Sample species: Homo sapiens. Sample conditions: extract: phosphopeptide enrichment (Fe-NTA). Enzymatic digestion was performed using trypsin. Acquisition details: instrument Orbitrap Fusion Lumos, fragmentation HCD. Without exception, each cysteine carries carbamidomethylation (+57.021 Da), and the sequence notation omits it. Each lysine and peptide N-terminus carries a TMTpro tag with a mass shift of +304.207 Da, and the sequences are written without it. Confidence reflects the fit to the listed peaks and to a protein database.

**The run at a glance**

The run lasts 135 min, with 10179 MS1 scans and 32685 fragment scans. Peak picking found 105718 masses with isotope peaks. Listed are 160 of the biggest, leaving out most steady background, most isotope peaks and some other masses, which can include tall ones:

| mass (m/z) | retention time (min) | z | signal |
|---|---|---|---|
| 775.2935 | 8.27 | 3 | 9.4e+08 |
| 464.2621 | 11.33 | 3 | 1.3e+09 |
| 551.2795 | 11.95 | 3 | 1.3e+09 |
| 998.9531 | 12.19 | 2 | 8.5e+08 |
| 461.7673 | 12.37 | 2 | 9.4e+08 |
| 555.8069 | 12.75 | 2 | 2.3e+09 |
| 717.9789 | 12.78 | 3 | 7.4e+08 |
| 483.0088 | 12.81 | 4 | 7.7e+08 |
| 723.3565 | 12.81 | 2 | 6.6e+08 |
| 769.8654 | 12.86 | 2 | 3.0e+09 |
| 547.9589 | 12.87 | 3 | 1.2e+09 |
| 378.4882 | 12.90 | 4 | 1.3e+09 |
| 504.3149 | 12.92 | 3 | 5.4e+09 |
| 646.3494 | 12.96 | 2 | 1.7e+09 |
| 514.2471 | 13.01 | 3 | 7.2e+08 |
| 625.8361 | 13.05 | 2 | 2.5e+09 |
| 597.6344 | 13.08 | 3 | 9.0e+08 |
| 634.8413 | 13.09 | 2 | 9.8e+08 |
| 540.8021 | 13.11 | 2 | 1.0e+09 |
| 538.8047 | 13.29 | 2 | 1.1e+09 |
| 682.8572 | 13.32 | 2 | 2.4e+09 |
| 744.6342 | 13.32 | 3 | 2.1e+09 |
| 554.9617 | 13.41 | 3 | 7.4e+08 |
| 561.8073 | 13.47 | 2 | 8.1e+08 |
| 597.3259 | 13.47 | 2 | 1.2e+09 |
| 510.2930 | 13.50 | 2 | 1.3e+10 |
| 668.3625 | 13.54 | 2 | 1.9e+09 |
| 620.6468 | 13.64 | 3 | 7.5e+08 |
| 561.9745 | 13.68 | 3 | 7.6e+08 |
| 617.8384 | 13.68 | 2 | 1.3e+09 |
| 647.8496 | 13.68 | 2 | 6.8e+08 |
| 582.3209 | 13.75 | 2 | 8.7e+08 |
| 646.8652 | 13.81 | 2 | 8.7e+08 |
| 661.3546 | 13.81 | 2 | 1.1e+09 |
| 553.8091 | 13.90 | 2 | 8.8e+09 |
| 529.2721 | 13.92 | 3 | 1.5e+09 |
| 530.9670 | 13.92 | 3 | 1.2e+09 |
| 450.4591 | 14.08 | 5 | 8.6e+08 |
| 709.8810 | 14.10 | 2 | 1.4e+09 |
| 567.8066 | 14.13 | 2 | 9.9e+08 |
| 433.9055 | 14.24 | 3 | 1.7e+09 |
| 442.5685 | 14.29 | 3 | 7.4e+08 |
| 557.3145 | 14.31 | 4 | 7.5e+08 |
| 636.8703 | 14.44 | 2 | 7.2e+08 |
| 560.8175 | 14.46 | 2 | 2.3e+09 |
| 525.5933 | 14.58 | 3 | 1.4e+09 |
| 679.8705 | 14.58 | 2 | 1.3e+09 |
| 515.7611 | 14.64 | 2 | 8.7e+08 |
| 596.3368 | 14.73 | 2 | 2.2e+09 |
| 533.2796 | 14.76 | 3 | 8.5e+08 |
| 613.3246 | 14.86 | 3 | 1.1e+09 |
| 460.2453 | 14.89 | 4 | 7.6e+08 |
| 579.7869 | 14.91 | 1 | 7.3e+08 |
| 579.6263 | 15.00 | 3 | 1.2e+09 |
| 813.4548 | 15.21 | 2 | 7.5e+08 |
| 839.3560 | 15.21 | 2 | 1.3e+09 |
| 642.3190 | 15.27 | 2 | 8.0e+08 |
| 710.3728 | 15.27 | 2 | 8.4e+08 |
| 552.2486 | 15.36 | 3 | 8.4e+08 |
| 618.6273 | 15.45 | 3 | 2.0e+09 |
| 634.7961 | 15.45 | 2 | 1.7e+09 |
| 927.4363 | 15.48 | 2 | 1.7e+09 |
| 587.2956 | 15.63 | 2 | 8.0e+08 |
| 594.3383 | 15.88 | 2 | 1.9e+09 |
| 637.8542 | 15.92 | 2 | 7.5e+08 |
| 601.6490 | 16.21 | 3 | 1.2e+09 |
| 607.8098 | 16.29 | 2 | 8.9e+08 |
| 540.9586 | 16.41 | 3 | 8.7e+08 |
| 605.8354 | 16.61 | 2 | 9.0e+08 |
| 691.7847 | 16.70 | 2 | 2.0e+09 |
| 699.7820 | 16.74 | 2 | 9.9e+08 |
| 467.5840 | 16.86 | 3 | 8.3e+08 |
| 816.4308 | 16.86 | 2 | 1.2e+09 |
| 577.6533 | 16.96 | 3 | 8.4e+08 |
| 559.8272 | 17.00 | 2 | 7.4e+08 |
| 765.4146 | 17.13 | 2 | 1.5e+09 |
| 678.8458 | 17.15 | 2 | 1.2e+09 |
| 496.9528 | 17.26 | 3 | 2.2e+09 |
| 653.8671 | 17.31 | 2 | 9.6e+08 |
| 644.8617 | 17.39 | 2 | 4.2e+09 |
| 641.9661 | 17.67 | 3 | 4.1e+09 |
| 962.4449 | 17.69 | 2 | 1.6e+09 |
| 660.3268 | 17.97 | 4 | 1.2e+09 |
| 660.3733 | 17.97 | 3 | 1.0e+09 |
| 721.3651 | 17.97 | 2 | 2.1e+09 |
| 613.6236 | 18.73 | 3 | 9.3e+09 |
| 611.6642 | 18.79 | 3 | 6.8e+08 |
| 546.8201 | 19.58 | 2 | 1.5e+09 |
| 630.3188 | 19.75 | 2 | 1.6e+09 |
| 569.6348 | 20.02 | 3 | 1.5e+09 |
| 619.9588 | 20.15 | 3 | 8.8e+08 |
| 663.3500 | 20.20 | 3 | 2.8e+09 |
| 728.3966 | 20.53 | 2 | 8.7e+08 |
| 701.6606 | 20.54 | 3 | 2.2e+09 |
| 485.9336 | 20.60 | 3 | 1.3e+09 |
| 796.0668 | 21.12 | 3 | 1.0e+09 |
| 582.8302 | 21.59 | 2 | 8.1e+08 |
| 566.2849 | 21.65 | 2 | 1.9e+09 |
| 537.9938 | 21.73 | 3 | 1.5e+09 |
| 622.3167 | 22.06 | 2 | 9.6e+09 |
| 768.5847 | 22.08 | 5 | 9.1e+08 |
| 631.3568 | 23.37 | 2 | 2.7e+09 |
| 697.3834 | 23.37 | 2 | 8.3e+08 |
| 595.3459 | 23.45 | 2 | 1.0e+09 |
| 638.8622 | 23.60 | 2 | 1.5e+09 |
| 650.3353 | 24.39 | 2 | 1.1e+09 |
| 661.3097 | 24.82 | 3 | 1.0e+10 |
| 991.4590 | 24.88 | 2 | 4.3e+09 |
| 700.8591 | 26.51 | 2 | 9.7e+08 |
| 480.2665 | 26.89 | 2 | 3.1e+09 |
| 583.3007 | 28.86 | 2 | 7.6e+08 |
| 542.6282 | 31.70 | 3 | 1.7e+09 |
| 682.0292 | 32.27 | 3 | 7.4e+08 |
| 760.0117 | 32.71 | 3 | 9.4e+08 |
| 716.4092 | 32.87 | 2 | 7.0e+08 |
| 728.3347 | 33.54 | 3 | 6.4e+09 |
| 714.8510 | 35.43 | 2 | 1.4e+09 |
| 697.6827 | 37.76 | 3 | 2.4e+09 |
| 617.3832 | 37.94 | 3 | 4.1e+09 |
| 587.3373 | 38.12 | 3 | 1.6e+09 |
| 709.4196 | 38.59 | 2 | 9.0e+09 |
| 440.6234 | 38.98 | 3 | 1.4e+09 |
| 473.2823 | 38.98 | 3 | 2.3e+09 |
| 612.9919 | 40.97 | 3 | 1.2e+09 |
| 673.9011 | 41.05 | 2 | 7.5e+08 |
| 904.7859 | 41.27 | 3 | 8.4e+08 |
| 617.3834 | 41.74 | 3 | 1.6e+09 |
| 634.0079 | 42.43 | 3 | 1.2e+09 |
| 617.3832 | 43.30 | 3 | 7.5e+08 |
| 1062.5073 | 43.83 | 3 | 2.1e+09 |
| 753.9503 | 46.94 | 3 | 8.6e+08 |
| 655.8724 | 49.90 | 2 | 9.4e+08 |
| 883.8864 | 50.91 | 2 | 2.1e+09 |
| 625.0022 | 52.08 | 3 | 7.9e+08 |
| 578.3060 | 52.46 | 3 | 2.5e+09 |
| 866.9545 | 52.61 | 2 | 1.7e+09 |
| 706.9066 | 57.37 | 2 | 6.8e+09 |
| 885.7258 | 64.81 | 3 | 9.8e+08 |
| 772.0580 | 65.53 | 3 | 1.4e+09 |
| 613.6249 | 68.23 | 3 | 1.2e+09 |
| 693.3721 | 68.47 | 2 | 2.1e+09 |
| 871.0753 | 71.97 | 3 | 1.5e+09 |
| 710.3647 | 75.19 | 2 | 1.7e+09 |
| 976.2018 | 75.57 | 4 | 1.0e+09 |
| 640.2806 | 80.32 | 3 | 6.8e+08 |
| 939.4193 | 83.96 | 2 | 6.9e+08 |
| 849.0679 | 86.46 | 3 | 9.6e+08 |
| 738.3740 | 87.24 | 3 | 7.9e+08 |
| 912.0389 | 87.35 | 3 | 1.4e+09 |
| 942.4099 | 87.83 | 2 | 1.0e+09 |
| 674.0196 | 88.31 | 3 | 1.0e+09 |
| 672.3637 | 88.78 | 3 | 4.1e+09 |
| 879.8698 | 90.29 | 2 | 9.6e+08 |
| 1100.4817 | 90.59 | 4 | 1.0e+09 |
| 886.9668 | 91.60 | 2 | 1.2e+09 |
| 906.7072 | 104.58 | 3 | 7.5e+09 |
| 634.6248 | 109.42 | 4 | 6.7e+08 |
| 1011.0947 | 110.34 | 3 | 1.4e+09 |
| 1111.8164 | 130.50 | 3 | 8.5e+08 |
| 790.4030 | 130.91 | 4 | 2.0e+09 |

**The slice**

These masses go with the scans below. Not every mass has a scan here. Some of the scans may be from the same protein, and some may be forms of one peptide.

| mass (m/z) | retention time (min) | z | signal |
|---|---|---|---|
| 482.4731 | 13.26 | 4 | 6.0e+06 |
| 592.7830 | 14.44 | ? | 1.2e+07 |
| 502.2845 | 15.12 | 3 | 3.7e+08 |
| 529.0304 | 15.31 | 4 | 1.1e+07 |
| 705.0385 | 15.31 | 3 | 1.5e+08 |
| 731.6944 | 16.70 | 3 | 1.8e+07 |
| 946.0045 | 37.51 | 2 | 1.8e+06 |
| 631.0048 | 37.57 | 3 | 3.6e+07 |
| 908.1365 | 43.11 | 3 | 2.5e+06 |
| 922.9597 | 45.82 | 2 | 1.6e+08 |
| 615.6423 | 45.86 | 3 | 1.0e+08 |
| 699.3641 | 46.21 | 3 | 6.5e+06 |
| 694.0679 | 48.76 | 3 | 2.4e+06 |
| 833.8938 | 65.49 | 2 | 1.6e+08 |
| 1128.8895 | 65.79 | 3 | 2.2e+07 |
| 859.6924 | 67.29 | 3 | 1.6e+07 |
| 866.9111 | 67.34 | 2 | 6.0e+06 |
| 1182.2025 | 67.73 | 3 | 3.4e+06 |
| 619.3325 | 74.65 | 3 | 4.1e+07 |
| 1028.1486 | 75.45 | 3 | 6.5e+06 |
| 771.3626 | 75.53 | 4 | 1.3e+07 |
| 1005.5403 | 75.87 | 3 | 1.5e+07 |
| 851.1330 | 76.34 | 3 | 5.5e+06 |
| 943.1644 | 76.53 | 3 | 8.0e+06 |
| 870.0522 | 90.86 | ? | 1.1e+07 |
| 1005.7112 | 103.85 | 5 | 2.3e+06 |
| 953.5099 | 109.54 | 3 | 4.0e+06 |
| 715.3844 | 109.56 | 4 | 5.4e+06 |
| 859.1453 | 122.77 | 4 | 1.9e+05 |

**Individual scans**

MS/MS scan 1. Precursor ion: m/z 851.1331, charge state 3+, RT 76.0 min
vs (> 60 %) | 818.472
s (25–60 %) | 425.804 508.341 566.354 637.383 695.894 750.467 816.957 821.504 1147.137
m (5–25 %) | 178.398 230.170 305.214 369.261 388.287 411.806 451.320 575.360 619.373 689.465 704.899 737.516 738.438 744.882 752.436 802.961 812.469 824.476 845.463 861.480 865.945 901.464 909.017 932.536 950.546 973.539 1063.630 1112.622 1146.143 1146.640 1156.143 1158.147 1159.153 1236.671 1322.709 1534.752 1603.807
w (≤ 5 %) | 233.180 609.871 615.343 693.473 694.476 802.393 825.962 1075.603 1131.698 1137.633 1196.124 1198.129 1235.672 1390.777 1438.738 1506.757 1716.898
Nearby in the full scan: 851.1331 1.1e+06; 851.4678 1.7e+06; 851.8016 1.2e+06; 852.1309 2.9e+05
Ranking:
- KLPS[Phospho]DSGDLEALEGK, probability 98%
Explained peaks:
intact tag: 305.214
b1^2+: 369.261
b2^2+: 425.804
y1: 451.320
y2: 508.341
b5-H3PO4^2+: 566.354
b6-H3PO4^2+: 609.871
b5^2+: 615.343
y3-H2O: 619.373
y3: 637.383
b8-H3PO4^2+: 695.894
b1: 737.516
b8^2+: 744.882
y4: 750.467
b9-H3PO4^2+: 752.436
b10-H3PO4^2+: 816.957
p-H3PO4^3+: 818.472
y5: 821.504
p-NH3^3+: 845.463
b10^2+: 865.945
b11^2+: 901.464
b12-H3PO4^2+: 909.017
y6-H2O: 932.536
y6: 950.546
b13-H3PO4^2+: 973.539
y7: 1063.630
b5-H3PO4: 1131.698
y9: 1235.672
y9 M+1: 1236.671
y10: 1322.709
b8-H3PO4: 1390.777
y12-H3PO4: 1506.757
y13-H3PO4: 1603.807
y14-H3PO4: 1716.898

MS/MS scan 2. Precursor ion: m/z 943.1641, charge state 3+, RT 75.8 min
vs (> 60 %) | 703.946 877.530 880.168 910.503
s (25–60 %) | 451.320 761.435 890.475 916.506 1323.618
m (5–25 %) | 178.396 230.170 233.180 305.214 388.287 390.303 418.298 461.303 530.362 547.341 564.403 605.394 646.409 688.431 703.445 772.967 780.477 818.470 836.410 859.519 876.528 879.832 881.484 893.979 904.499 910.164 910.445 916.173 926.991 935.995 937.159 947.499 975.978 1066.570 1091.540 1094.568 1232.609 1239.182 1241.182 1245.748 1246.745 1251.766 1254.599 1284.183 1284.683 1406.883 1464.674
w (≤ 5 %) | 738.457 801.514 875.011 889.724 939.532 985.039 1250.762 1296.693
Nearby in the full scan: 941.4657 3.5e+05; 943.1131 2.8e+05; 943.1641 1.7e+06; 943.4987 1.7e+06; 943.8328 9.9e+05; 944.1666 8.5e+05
Ranking:
- IEVDEGFCS[Phospho]PKPSEIK, probability 99%
Explained peaks:
intact tag: 305.214
a1: 390.303
b1: 418.298
y1: 451.320
int(PK): 530.362
b2: 547.341
y2: 564.403
b3: 646.409
y7^2+: 703.946
y8-H3PO4^2+: 738.457
b4: 761.435
y4: 780.477
y9-H3PO4^2+: 818.470
y5-H2O: 859.519
y5: 877.530
b5: 890.475
p-H3PO4^3+: 910.503
b11-H3PO4^2+: 926.991
p-H2O^3+: 937.159
b6: 947.499
b11^2+: 975.978
y12-H3PO4^2+: 985.039
a7: 1066.570
y13^2+: 1091.540
b7: 1094.568
b8: 1254.599
b9-H3PO4: 1323.618
y7: 1406.883

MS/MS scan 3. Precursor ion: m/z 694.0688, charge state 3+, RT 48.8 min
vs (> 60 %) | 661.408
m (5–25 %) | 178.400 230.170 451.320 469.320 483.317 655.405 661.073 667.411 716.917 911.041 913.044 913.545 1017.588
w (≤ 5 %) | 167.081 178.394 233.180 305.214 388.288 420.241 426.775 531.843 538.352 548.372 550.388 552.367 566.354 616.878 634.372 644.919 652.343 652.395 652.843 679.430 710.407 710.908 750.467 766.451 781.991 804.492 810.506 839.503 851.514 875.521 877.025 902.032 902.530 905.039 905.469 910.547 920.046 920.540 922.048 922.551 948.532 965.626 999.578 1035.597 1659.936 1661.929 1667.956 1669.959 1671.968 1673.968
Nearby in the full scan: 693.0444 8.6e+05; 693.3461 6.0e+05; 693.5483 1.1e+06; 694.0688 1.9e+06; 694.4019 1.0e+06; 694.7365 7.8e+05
Ranking:
- DKLPS[Phospho]TAEVK, probability 99%
Explained peaks:
intact tag: 305.214
b1: 420.241
b2^2+: 426.775
y1: 451.320
b3^2+: 483.317
b4^2+: 531.843
y2: 550.388
b5-H3PO4^2+: 566.354
b6-H3PO4^2+: 616.878
b7-H3PO4^2+: 652.395
p-H3PO4^3+: 661.408
y3: 679.430
b8-H3PO4^2+: 716.917
y4: 750.467
b9-H3PO4^2+: 766.451
y9-H3PO4^2+: 781.991
y5: 851.514
y6-H3PO4: 920.540
b3: 965.626
y7-H3PO4: 1017.588

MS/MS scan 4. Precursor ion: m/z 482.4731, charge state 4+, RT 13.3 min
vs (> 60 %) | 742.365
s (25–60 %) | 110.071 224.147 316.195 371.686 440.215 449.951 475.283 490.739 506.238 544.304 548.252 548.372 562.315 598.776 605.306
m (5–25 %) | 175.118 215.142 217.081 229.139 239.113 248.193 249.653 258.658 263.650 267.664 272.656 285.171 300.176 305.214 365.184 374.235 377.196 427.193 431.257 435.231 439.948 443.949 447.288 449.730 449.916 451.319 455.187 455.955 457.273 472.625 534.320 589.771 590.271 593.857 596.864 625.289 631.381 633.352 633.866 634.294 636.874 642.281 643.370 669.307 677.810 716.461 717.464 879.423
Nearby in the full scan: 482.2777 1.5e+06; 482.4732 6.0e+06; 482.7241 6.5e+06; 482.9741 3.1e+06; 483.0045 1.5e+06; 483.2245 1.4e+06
Ranking:
- S[Phospho]TSATDTHHVEMAR, probability 90%
- ST[Phospho]SATDTHHVEMAR, probability 5%
Localization is not certain.
Explained peaks (best match):
imm(H): 110.071
y1: 175.118
int(TD): 217.081
int(TH): 239.113
intact tag: 305.214
y6^2+: 371.686
y3: 377.196
y7^2+: 440.215
int(TDTH): 455.187
b2-H3PO4: 475.283
y8^2+: 490.739
y4: 506.238
y9^2+: 548.252
b3-H3PO4: 562.315
y10-H2O^2+: 589.771
y10^2+: 598.776
y5: 605.306
y11-H2O^2+: 625.289
b4-H3PO4: 633.352
y11^2+: 634.294
b3-H2O: 642.281
y12^2+: 677.810
y6: 742.365
y7: 879.423

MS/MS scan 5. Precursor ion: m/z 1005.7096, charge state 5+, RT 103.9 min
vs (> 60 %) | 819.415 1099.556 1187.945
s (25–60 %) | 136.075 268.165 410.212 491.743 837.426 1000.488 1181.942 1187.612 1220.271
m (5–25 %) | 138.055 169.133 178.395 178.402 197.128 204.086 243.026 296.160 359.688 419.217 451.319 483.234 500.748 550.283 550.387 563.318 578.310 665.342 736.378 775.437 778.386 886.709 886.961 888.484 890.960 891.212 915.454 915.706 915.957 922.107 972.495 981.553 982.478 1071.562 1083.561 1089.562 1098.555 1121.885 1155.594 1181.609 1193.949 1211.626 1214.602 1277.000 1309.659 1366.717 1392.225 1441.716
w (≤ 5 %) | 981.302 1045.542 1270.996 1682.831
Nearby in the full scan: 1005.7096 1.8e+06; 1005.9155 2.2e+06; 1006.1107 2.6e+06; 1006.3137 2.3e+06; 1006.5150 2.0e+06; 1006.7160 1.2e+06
Ranking:
- GSESATYVPVAPPTPAWQPEIKPEPAWHDQDETS[Phospho]SVK, probability 40%
- GSESATYVPVAPPTPAWQPEIKPEPAWHDQDETSS[Phospho]VK, probability 30%
- GSESATYVPVAPPTPAWQPEIKPEPAWHDQDET[Phospho]SSVK, probability 15%
Localization is not certain.
Explained peaks (best match):
imm(Y): 136.075
int(VP-CO): 169.133
int(VP): 197.128
int(PVA): 268.165
int(PPT): 296.160
y1: 451.319
int(PAWQ): 483.234
y2: 550.387
int(PVAPPT): 563.318
b3: 578.310
b4: 665.342
b5: 736.378
b6-H2O: 819.415
b6: 837.426
a7: 972.495
b7-H2O: 982.478
b7: 1000.488
a8: 1071.562
b8: 1099.556
y23^3+: 1121.885
b28^3+: 1211.626
y26^3+: 1220.271
b11: 1366.717
y19-H3PO4^2+: 1392.225

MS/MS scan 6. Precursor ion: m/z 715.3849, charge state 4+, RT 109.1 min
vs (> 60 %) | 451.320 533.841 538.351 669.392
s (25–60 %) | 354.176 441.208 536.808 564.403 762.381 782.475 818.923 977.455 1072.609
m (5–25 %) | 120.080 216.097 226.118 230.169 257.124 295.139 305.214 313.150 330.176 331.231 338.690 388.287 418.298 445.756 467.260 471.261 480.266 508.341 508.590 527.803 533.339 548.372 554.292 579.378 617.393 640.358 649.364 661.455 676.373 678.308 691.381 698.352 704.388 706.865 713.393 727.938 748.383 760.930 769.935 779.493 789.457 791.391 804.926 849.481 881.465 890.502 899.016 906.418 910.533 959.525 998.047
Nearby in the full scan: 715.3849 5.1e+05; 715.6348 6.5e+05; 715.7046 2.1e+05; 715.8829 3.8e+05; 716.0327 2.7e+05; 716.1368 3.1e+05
Ranking:
- FSHLTS[Phospho]LPQQLPSQQLMSK, probability 98%
Explained peaks:
imm(F): 120.080
int(SQ): 216.097
int(PQ): 226.118
int(QQ): 257.124
int(PSQ-H2O): 295.139
intact tag: 305.214
int(PSQ): 313.150
b3^2+: 338.690
int(PQQ): 354.176
int(PSQQ): 441.208
b5^2+: 445.756
y1: 451.320
int(LPQQ): 467.260
b6-H3PO4^2+: 480.266
b7-H3PO4^2+: 536.808
y2: 538.351
int(PSQQL): 554.292
b9-H3PO4^2+: 649.364
y3: 669.392
b3: 676.373
b9^2+: 698.352
b10-H3PO4^2+: 713.393
b10^2+: 762.381
b11-H3PO4^2+: 769.935
y4: 782.475
b4: 789.457
b11^2+: 818.923
b5: 890.502
y5: 910.533
b6-H3PO4: 959.525
b7-H3PO4: 1072.609

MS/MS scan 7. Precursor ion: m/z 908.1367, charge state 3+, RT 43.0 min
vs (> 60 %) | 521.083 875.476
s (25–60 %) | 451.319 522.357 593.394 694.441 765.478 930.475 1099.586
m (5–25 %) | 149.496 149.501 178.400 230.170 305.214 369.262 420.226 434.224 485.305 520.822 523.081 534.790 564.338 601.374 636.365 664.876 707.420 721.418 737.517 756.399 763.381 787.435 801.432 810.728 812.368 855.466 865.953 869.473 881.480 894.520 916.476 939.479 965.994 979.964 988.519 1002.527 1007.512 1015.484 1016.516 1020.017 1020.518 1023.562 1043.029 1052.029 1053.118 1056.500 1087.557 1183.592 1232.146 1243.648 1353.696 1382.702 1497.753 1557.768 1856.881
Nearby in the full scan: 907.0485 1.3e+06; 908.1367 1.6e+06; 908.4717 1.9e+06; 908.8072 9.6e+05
Ranking:
- KYS[Phospho]ASSGGLCEEATAAK, probability 99%
Explained peaks:
intact tag: 305.214
b1^2+: 369.262
y1: 451.319
b3-H3PO4^2+: 485.305
b4-H3PO4^2+: 520.822
y2: 522.357
b5-H3PO4^2+: 564.338
y3: 593.394
b7-H3PO4^2+: 636.365
b8-H3PO4^2+: 664.876
y4: 694.441
b9-H3PO4^2+: 721.418
b1: 737.517
y5: 765.478
b10-H3PO4^2+: 801.432
b11-H3PO4^2+: 865.953
p-H3PO4^3+: 875.476
y6: 894.520
b12-H3PO4^2+: 930.475
b13-H3PO4^2+: 965.994
b14-H3PO4^2+: 1016.516
y7: 1023.562
b15-H3PO4^2+: 1052.029
b14-H2O^2+: 1056.500
b16-H3PO4^2+: 1087.557
y8: 1183.592
y10: 1353.696
y12: 1497.753

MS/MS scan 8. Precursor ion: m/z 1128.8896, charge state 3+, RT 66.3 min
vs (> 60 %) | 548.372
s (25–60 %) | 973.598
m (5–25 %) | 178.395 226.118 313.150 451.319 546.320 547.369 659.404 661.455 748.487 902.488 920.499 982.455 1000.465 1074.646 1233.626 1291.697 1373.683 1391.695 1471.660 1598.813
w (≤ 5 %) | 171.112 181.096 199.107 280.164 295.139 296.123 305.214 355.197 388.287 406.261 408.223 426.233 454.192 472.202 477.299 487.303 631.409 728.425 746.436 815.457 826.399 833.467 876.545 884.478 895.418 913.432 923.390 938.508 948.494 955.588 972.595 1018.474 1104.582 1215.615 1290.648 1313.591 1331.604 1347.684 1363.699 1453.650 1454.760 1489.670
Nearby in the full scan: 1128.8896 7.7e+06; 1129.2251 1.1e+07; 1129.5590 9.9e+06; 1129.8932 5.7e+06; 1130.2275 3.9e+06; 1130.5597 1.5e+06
Ranking:
- TAS[Phospho]ISSSPSEGTPTVGSYGCTPQSLPK, probability 98%
Explained peaks:
int(TP-CO): 171.112
int(TP-H2O): 181.096
int(TP): 199.107
int(PQ): 226.118
int(PQS-H2O): 295.139
intact tag: 305.214
int(PQS): 313.150
int(PTVG): 355.197
b1: 406.261
int(PQSL): 426.233
y1: 451.319
int(PSEGT): 472.202
b2: 477.299
y6^2+: 487.303
b3-H3PO4: 546.320
y2: 548.372
b4-H3PO4: 659.404
y3: 661.455
b5-H3PO4: 746.436
y4: 748.487
b5-H2O: 826.399
b6-H3PO4: 833.467
y5: 876.545
b6-H2O: 913.432
b7-H3PO4: 920.499
y15^2+: 948.494
y6-H2O: 955.588
y6: 973.598
b7-H2O: 1000.465
b7: 1018.474
y7: 1074.646
b9-H3PO4: 1104.582
b10-H3PO4: 1233.626
b11-H3PO4: 1290.648
y9: 1291.697
b10-H2O: 1313.591
b10: 1331.604
b12-H3PO4: 1391.695
y10: 1454.760
b12-H2O: 1471.660
b12: 1489.670
y12: 1598.813

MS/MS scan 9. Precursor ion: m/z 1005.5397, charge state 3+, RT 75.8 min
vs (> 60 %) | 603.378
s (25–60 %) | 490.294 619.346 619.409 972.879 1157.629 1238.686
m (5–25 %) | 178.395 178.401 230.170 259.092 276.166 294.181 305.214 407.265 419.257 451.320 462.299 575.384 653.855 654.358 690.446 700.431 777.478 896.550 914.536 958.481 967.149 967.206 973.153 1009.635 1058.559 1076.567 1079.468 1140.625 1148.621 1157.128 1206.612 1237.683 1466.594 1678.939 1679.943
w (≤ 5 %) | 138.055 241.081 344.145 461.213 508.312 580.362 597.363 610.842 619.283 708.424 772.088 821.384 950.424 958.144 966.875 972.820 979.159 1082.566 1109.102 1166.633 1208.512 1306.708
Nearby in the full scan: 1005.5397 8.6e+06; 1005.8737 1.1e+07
Ranking:
- NALPPVLTTVNGQS[Phospho]PPEHSAPAK via the M+1 peak, probability 85%
- NALPPVLT[Phospho]TVNGQSPPEHSAPAK via the M+1 peak, probability 5%
Localization is not certain.
Explained peaks (best match):
int(PPV): 294.181
intact tag: 305.214
int(LPPV): 407.265
b1: 419.257
y1: 451.320
int(PPEH): 461.213
a2: 462.299
b2: 490.294
int(PPVLT): 508.312
a3: 575.384
b3: 603.378
int(PPEHSA): 619.283
y9^2+: 619.346
y3: 619.409
y10-H3PO4^2+: 653.855
y10-H3PO4^2+ M+1: 654.358
y4: 690.446
b4: 700.431
y5: 777.478
b6: 896.550
y6: 914.536
b7: 1009.635
y8: 1140.625
y20-H3PO4^2+: 1157.128
y20-H3PO4^2+ M+1: 1157.629
y9: 1237.683
y9 M+1: 1238.686
y10-H3PO4: 1306.708
b14-H3PO4: 1678.939
b14-H3PO4 M+1: 1679.943

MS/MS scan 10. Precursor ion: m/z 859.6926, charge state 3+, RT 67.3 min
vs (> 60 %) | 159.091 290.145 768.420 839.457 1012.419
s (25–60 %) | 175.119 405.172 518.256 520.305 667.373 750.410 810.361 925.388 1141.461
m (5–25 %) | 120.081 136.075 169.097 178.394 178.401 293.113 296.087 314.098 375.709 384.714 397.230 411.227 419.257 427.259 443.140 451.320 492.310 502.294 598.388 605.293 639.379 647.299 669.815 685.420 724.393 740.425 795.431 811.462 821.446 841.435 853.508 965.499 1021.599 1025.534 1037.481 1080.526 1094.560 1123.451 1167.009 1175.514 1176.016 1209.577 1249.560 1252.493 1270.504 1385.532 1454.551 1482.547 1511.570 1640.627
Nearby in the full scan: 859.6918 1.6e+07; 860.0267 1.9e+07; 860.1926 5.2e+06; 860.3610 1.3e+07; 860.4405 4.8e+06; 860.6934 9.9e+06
Ranking:
- NTFTAWS[Phospho]DEESDYEIDDR, probability 99%
Explained peaks:
imm(F): 120.081
imm(Y): 136.075
imm(W): 159.091
y1: 175.119
y2: 290.145
int(YE): 293.113
y3: 405.172
b1: 419.257
a2: 492.310
b2-H2O: 502.294
y4: 518.256
b2: 520.305
a3: 639.379
y5: 647.299
b3: 667.373
a4: 740.425
b4-H2O: 750.410
b4: 768.420
y6: 810.361
a5: 811.462
b5-H2O: 821.446
b5: 839.457
y7: 925.388
y8: 1012.419
b6: 1025.534
b7-H3PO4: 1094.560
y9-H2O: 1123.451
y9: 1141.461
b7-NH3: 1175.514
b8-H3PO4: 1209.577
y10-H2O: 1252.493
y10: 1270.504
y11: 1385.532
y12-H3PO4: 1454.551
y13-H3PO4: 1640.627

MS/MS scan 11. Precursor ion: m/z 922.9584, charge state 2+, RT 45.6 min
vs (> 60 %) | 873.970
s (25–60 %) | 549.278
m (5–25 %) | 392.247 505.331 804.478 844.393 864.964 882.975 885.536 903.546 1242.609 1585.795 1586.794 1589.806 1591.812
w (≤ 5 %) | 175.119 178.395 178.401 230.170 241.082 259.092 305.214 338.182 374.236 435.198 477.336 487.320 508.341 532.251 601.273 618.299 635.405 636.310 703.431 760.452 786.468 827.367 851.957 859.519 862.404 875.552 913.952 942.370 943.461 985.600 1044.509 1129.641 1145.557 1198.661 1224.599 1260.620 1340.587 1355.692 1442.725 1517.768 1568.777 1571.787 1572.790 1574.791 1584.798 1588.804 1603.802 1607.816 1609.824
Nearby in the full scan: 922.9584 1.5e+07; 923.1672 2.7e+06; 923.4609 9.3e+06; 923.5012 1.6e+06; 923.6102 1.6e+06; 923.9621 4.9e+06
Ranking:
- SLPTTVPES[Phospho]PNYR, probability 99%
Explained peaks:
y1: 175.119
intact tag: 305.214
y2: 338.182
b1: 392.247
y3-NH3: 435.198
a2: 477.336
b2-H2O: 487.320
b2: 505.331
y4-NH3: 532.251
y4: 549.278
y5-H3PO4: 618.299
b4: 703.431
b5-H2O: 786.468
b5: 804.478
y7-H3PO4: 844.393
p-H3PO4^2+: 873.970
a6: 875.552
b6-H2O: 885.536
b6: 903.546
p-H2O^2+: 913.952
y7: 942.370
y8-H3PO4: 943.461
y9-H3PO4: 1044.509
b8: 1129.641
y10-H3PO4: 1145.557
b9-H3PO4: 1198.661
y11-H3PO4: 1242.609
y11: 1340.587
y12-H3PO4: 1355.692

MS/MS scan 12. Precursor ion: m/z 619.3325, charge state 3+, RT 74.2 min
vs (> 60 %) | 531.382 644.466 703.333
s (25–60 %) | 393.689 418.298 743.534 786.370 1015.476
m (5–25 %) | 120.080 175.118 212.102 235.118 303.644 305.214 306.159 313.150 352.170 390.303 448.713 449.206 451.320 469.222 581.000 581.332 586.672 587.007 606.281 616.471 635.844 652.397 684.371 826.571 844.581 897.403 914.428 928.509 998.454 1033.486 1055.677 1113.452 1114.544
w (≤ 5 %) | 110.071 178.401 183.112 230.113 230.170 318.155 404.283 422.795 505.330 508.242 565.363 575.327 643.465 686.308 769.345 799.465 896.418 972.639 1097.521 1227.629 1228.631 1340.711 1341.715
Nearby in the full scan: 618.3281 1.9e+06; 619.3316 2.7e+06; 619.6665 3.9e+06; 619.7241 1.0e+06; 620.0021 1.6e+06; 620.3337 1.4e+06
Ranking:
- ILIVTQT[Phospho]PHYMR, probability 99%
Explained peaks:
imm(H): 110.071
y1: 175.118
int(TQ-H2O): 212.102
int(TQ): 230.113
int(PH): 235.118
y4^2+: 303.644
intact tag: 305.214
y2: 306.159
y5^2+: 352.170
a1: 390.303
y6-H3PO4^2+: 393.689
b1: 418.298
y3: 469.222
y8-H3PO4^2+: 508.242
b2: 531.382
p-H3PO4^3+: 586.672
y4: 606.281
a3: 616.471
b3: 644.466
y5-NH3: 686.308
y5: 703.333
b4: 743.534
y6-H3PO4: 786.370
b5-H2O: 826.571
b5: 844.581
y7-H3PO4: 914.428
b6: 972.639
y8-H3PO4: 1015.476
b7-H3PO4: 1055.677
y8: 1113.452
y9-H3PO4: 1114.544
y10-H3PO4: 1227.629
y10-H3PO4 M+1: 1228.631
y11-H3PO4: 1340.711
y11-H3PO4 M+1: 1341.715

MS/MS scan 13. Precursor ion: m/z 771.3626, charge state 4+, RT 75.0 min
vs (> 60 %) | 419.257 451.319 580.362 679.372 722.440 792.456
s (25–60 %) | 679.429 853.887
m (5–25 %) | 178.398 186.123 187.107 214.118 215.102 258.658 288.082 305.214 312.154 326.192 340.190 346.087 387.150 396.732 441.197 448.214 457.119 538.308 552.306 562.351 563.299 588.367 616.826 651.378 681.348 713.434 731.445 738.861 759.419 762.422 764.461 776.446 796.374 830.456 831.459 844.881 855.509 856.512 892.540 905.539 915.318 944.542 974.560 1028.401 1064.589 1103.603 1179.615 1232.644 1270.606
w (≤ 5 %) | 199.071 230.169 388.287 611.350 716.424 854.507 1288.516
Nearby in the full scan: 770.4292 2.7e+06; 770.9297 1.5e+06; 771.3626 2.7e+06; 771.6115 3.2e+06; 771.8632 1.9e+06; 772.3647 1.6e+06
Ranking:
- NPYLLS[Phospho]EEEDDDVDGDVNVEK, probability 99%
Explained peaks:
int(VN-CO): 186.123
int(DV-CO): 187.107
int(VN): 214.118
int(DV): 215.102
int(DGD): 288.082
intact tag: 305.214
int(DDD): 346.087
int(DVDG): 387.150
b1: 419.257
y1: 451.319
y2-H2O: 562.351
y2: 580.362
a3: 651.378
b3: 679.372
y3: 679.429
a4: 764.461
y4-NH3: 776.446
b4: 792.456
y5: 892.540
b5: 905.539
b6-H3PO4: 974.560
y7: 1064.589
b7-H3PO4: 1103.603
y8: 1179.615
b8-H3PO4: 1232.644

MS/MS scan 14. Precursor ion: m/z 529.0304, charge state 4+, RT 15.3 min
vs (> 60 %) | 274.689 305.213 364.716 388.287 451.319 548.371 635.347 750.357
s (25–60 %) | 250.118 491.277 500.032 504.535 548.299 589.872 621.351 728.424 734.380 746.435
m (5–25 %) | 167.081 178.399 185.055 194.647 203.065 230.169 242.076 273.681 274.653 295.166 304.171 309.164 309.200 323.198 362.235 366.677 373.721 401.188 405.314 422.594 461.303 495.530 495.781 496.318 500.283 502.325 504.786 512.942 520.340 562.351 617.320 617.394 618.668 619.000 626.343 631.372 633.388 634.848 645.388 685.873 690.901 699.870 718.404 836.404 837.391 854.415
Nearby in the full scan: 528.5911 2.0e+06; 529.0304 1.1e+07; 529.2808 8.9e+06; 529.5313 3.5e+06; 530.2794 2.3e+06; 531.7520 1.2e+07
Ranking:
- GEGSDSKES[Phospho]PK, probability 99%
Explained peaks:
int(SD-H2O): 185.055
int(SD): 203.065
y2^2+: 274.689
intact tag: 305.213
y3-H3PO4^2+: 309.200
b1: 362.235
y4-H3PO4^2+: 373.721
y1: 451.319
b2: 491.277
p-H3PO4^4+: 504.535
p-H3PO4^4+ M+1: 504.786
int(SK): 520.340
b3: 548.299
y2: 548.371
int(KE): 562.351
y5-H3PO4^2+: 589.872
b4-H2O: 617.320
y3-H3PO4: 617.394
b7-H2O^2+: 626.343
y6-H3PO4^2+: 633.388
b7^2+: 635.347
y7-H3PO4^2+: 690.901
b8^2+: 699.870
b9-H3PO4^2+: 734.380
y4-H3PO4: 746.435
b5: 750.357
b6: 837.391

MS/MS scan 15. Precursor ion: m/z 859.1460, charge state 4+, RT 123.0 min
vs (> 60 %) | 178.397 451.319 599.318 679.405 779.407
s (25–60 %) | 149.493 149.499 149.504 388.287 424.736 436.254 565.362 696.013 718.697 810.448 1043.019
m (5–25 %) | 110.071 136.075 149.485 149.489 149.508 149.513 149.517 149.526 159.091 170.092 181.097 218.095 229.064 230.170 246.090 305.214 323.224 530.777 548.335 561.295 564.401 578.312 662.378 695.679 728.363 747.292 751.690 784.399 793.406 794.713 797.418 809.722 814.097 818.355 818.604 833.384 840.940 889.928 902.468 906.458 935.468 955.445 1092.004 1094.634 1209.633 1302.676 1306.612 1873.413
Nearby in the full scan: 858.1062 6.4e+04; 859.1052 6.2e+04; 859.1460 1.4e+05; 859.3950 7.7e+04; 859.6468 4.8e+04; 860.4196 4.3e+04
Ranking:
- MYPTPPS[Phospho]LEQHIMGFS[Phospho]PMNMNNK via the M+1 peak, probability 85%
- MYPT[Phospho]PPSLEQHIMGFS[Phospho]PMNMNNK via the M+1 peak, probability 15%
Localization is not certain.
Explained peaks (best match):
imm(H): 110.071
imm(Y): 136.075
int(MN-CO): 218.095
int(MN): 246.090
intact tag: 305.214
b1: 436.254
y1: 451.319
y2-NH3: 548.335
y2: 565.362
b2: 599.318
y3-NH3: 662.378
y3: 679.405
b4-H2O: 779.407
b11-H3PO4^2+: 784.399
b4: 797.418
y4: 810.448
b11^2+: 833.384
b12-H3PO4^2+: 840.940
b12^2+: 889.928
b13-H3PO4^2+: 906.458
b13^2+: 955.445
b16-H3PO4^2+: 1092.004
b9-H3PO4: 1302.676

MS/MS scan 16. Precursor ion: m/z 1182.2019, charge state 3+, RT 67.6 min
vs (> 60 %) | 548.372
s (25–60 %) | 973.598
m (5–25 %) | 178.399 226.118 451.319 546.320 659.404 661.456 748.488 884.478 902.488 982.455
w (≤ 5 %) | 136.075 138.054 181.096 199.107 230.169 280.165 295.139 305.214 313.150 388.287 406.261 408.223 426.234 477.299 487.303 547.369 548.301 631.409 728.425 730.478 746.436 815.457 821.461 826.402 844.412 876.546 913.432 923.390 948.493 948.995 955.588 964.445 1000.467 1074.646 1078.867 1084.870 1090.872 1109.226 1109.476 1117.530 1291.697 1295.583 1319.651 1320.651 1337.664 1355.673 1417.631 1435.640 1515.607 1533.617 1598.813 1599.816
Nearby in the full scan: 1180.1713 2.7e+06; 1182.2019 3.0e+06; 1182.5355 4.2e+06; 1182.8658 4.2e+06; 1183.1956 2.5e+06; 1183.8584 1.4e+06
Ranking:
- TAS[Phospho]ISSS[Phospho]PSEGT[Phospho]PTVGSYGCTPQSLPK, probability 40%
- TAS[Phospho]ISS[Phospho]SPSEGT[Phospho]PTVGSYGCTPQSLPK, probability 30%
- TAS[Phospho]ISSS[Phospho]PS[Phospho]EGTPTVGSYGCTPQSLPK, probability 10%
- TAS[Phospho]ISS[Phospho]SPS[Phospho]EGTPTVGSYGCTPQSLPK, probability 10%
Localization is not certain.
Explained peaks (best match):
imm(Y): 136.075
int(PT-H2O): 181.096
int(PT): 199.107
int(PQ): 226.118
int(PQS-H2O): 295.139
intact tag: 305.214
int(PQS): 313.150
b1: 406.261
int(PQSL): 426.234
y1: 451.319
b2: 477.299
y6^2+: 487.303
b3-H3PO4: 546.320
y2: 548.372
b4-H3PO4: 659.404
y3: 661.456
y4-H2O: 730.478
b5-H3PO4: 746.436
y4: 748.488
b5-H2O: 826.402
b5: 844.412
y5: 876.546
b6-H2O: 913.432
y15^2+: 948.493
y15^2+ M+1: 948.995
y6-H2O: 955.588
y6: 973.598
b7-H3PO4: 1000.467
y7: 1074.646
y9: 1291.697
y12: 1598.813
y12 M+1: 1599.816

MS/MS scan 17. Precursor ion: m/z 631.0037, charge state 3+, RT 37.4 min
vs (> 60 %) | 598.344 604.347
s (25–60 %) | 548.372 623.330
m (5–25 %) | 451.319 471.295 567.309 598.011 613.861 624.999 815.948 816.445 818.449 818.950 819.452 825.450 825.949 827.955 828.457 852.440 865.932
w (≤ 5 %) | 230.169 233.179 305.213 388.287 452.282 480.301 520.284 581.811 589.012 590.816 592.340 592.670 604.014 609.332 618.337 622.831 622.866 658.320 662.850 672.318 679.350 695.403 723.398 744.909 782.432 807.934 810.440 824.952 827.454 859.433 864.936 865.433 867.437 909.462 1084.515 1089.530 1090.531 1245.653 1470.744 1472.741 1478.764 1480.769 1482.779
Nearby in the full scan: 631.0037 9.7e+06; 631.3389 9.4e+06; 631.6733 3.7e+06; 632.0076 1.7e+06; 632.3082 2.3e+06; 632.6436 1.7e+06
Ranking:
- FDGVEGPRT[Phospho]PK, probability 99%
Explained peaks:
intact tag: 305.213
y1: 451.319
b1: 452.282
y6-H3PO4^2+: 471.295
y6^2+: 520.284
y2: 548.372
b2: 567.309
b8^2+: 581.811
p-H3PO4^3+: 598.344
y9-H3PO4^2+: 613.861
b9-H3PO4^2+: 623.330
p-H2O^3+: 624.999
y9^2+: 662.850
b9^2+: 672.318
a4: 695.403
b4: 723.398
b5: 852.440
b6: 909.462
b9-H3PO4: 1245.653

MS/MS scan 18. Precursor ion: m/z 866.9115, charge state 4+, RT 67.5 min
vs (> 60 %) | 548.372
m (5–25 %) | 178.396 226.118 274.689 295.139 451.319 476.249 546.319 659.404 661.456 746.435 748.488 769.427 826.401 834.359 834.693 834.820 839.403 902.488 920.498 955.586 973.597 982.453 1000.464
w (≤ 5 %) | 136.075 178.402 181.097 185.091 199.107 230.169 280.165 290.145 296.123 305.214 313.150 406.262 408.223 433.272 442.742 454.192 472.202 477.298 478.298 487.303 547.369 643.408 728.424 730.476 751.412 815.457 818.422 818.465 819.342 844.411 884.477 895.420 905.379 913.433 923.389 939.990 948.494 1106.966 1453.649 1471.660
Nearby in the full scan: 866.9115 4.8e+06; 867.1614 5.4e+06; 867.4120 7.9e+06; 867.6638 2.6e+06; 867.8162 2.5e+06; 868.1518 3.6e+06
Ranking:
- TAS[Phospho]ISSSPSEGT[Phospho]PTVGSYGCTPQSLPK, probability 30%
- TAS[Phospho]ISS[Phospho]SPSEGTPTVGSYGCTPQSLPK, probability 20%
- TAS[Phospho]ISSSPS[Phospho]EGTPTVGSYGCTPQSLPK, probability 15%
- TAS[Phospho]ISSS[Phospho]PSEGTPTVGSYGCTPQSLPK, probability 10%
Localization is not certain.
Explained peaks (best match):
imm(Y): 136.075
int(PT-H2O): 181.097
int(SP): 185.091
int(PT): 199.107
int(PQ): 226.118
y2^2+: 274.689
int(PQS-H2O): 295.139
intact tag: 305.214
int(PQS): 313.150
b1: 406.262
y1: 451.319
b2: 477.298
y6-H2O^2+: 478.298
y6^2+: 487.303
b3-H3PO4: 546.319
y2: 548.372
b4-H3PO4: 659.404
y3: 661.456
y4-H2O: 730.476
b5-H3PO4: 746.435
y4: 748.488
b5-H2O: 826.401
b5: 844.411
b6-H2O: 913.433
b7-H3PO4: 920.498
y15-NH3^2+: 939.990
y15^2+: 948.494
y6-H2O: 955.586
y6: 973.597
b7-H2O: 1000.464
b12-H3PO4: 1471.660

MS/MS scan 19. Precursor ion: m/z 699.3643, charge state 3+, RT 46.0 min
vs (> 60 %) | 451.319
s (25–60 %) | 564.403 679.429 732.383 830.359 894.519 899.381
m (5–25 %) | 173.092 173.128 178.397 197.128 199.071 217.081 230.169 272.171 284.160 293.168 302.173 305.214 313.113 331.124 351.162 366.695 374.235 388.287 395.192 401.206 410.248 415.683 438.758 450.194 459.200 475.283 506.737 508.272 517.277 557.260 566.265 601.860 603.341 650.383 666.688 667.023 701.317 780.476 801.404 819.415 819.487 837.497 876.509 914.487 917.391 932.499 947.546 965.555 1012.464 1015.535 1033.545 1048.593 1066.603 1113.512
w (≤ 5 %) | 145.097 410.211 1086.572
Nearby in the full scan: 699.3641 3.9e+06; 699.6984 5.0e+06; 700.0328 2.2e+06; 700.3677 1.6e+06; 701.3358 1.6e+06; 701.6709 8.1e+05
Ranking:
- S[Phospho]TQESLTAGGTDLK, probability 95%
Explained peaks:
int(TA-CO): 145.097
int(TA): 173.092
int(ES-H2O): 199.071
int(ES): 217.081
intact tag: 305.214
int(GGTD): 331.124
y5-H2O^2+: 410.248
y6-H2O^2+: 438.758
y1: 451.319
b2-H3PO4: 475.283
y2: 564.403
b3-H3PO4: 603.341
y3: 679.429
b3: 701.317
b4-H3PO4: 732.383
y4: 780.476
b5-H3PO4: 819.415
y5-H2O: 819.487
b4: 830.359
y5: 837.497
y6-H2O: 876.509
y6: 894.519
b5-H2O: 899.381
b5: 917.391
b6-H3PO4: 932.499
y7-H2O: 947.546
y7: 965.555
b6-H2O: 1012.464
b7-H3PO4: 1033.545
y8-H2O: 1048.593
y8: 1066.603
b7-H2O: 1113.512

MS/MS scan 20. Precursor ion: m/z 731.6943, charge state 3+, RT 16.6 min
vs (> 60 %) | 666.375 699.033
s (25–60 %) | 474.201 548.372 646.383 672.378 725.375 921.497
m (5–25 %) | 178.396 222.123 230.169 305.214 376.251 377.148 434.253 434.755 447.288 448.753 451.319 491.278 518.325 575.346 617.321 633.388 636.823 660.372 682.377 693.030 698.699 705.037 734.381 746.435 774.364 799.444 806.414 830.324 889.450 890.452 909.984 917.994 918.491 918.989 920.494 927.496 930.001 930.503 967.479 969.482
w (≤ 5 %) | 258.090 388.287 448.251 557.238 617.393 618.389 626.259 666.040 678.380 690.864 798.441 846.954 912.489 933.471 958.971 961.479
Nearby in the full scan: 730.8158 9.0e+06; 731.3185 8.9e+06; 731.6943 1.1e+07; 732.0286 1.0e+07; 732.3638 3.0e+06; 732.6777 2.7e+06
Against scan 14, the neutral mass is about 79.97 Da heavier. Recurring here: that scan's b2, y1 and y2. Moved by the same mass: scan 14's b5 to 830.324.
Ranking:
- GEGS[Phospho]DSKES[Phospho]PK, probability 98%
Explained peaks:
intact tag: 305.214
y1: 451.319
b2: 491.278
y2: 548.372
b4-H3PO4: 617.321
y3-H3PO4: 617.393
y6-H3PO4^2+: 633.388
y6^2+: 682.377
b8-H3PO4^2+: 690.864
p-H3PO4^3+: 699.033
y4-H3PO4: 746.435
b9-H3PO4^2+: 774.364
b5: 830.324

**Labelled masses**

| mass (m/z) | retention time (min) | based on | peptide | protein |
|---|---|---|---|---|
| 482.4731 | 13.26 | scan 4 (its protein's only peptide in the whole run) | S[Phospho]TSATDTHHVEMAR (site uncertain) | BCKDK (rests on one peptide) |
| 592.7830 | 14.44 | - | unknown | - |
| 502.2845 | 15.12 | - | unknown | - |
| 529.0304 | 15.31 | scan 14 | GEGSDSKES[Phospho]PK | LARP1 |
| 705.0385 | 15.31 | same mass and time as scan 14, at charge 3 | GEGSDSKES[Phospho]PK | LARP1 |
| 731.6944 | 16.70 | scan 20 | GEGS[Phospho]DSKES[Phospho]PK | LARP1 |
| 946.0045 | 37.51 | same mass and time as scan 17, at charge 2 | FDGVEGPRT[Phospho]PK | LARP1 |
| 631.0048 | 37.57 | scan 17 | FDGVEGPRT[Phospho]PK | LARP1 |
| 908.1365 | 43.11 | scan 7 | KYS[Phospho]ASSGGLCEEATAAK | MED13 |
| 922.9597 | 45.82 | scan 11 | SLPTTVPES[Phospho]PNYR | LARP1 |
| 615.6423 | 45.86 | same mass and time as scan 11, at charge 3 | SLPTTVPES[Phospho]PNYR | LARP1 |
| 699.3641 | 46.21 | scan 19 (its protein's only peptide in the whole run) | S[Phospho]TQESLTAGGTDLK | LRRC41 (rests on one peptide) |
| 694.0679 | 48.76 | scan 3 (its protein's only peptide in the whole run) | DKLPS[Phospho]TAEVK | NFKB2 (rests on one peptide) |
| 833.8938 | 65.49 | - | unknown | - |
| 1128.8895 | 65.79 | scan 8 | TAS[Phospho]ISSSPSEGTPTVGSYGCTPQSLPK | LARP1 |
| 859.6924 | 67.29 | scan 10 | NTFTAWS[Phospho]DEESDYEIDDR | LARP1 |
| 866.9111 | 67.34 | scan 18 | TAS[Phospho]ISSSPSEGT[Phospho]PTVGSYGCTPQSLPK (only a guess) | LARP1, if the peptide is right |
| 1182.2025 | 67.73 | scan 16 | TAS[Phospho]ISSS[Phospho]PSEGT[Phospho]PTVGSYGCTPQSLPK (site uncertain) | LARP1 |
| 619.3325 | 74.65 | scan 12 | ILIVTQT[Phospho]PHYMR | LARP1 |
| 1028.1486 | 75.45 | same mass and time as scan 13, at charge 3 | NPYLLS[Phospho]EEEDDDVDGDVNVEK | NEMF |
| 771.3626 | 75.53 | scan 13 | NPYLLS[Phospho]EEEDDDVDGDVNVEK | NEMF |
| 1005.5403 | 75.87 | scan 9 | NALPPVLTTVNGQS[Phospho]PPEHSAPAK via the M+1 peak (site uncertain) | LARP1 |
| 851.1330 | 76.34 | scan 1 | KLPS[Phospho]DSGDLEALEGK | NEMF |
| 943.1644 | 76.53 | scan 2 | IEVDEGFCS[Phospho]PKPSEIK | MED13 |
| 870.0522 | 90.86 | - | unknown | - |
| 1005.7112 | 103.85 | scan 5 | GSESATYVPVAPPTPAWQPEIKPEPAWHDQDETS[Phospho]SVK (site uncertain) | LARP1 |
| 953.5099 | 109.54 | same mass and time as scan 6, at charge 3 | FSHLTS[Phospho]LPQQLPSQQLMSK | LARP1 |
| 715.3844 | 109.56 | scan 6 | FSHLTS[Phospho]LPQQLPSQQLMSK | LARP1 |
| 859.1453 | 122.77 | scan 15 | MYPTPPS[Phospho]LEQHIMGFS[Phospho]PMNMNNK via the M+1 peak (site uncertain) | MED13 |

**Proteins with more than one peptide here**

- Scans 1 and 13: 2 peptides of Ribosome quality control complex subunit NEMF (NEMF, O60524). These scans cover residues 412-432 and 828-842 of its 1076 residues.
- Scans 2, 7 and 15: 3 peptides of Mediator of RNA polymerase II transcription subunit 13 (MED13, Q9UHV7). These scans cover residues 393-409, 833-855 and 882-897 of its 2174 residues.
- Scans 5, 6, 8, 9, 10, 11, 12, 14, 16, 17 and 20: 9 peptides of La-related protein 1 (LARP1, Q6PKG0). These scans cover residues 130-152, 212-222, 290-326, 368-378, 579-597, 621-638, 643-654, 766-778 and 845-871 of its 1096 residues. Scan 18 may belong here too.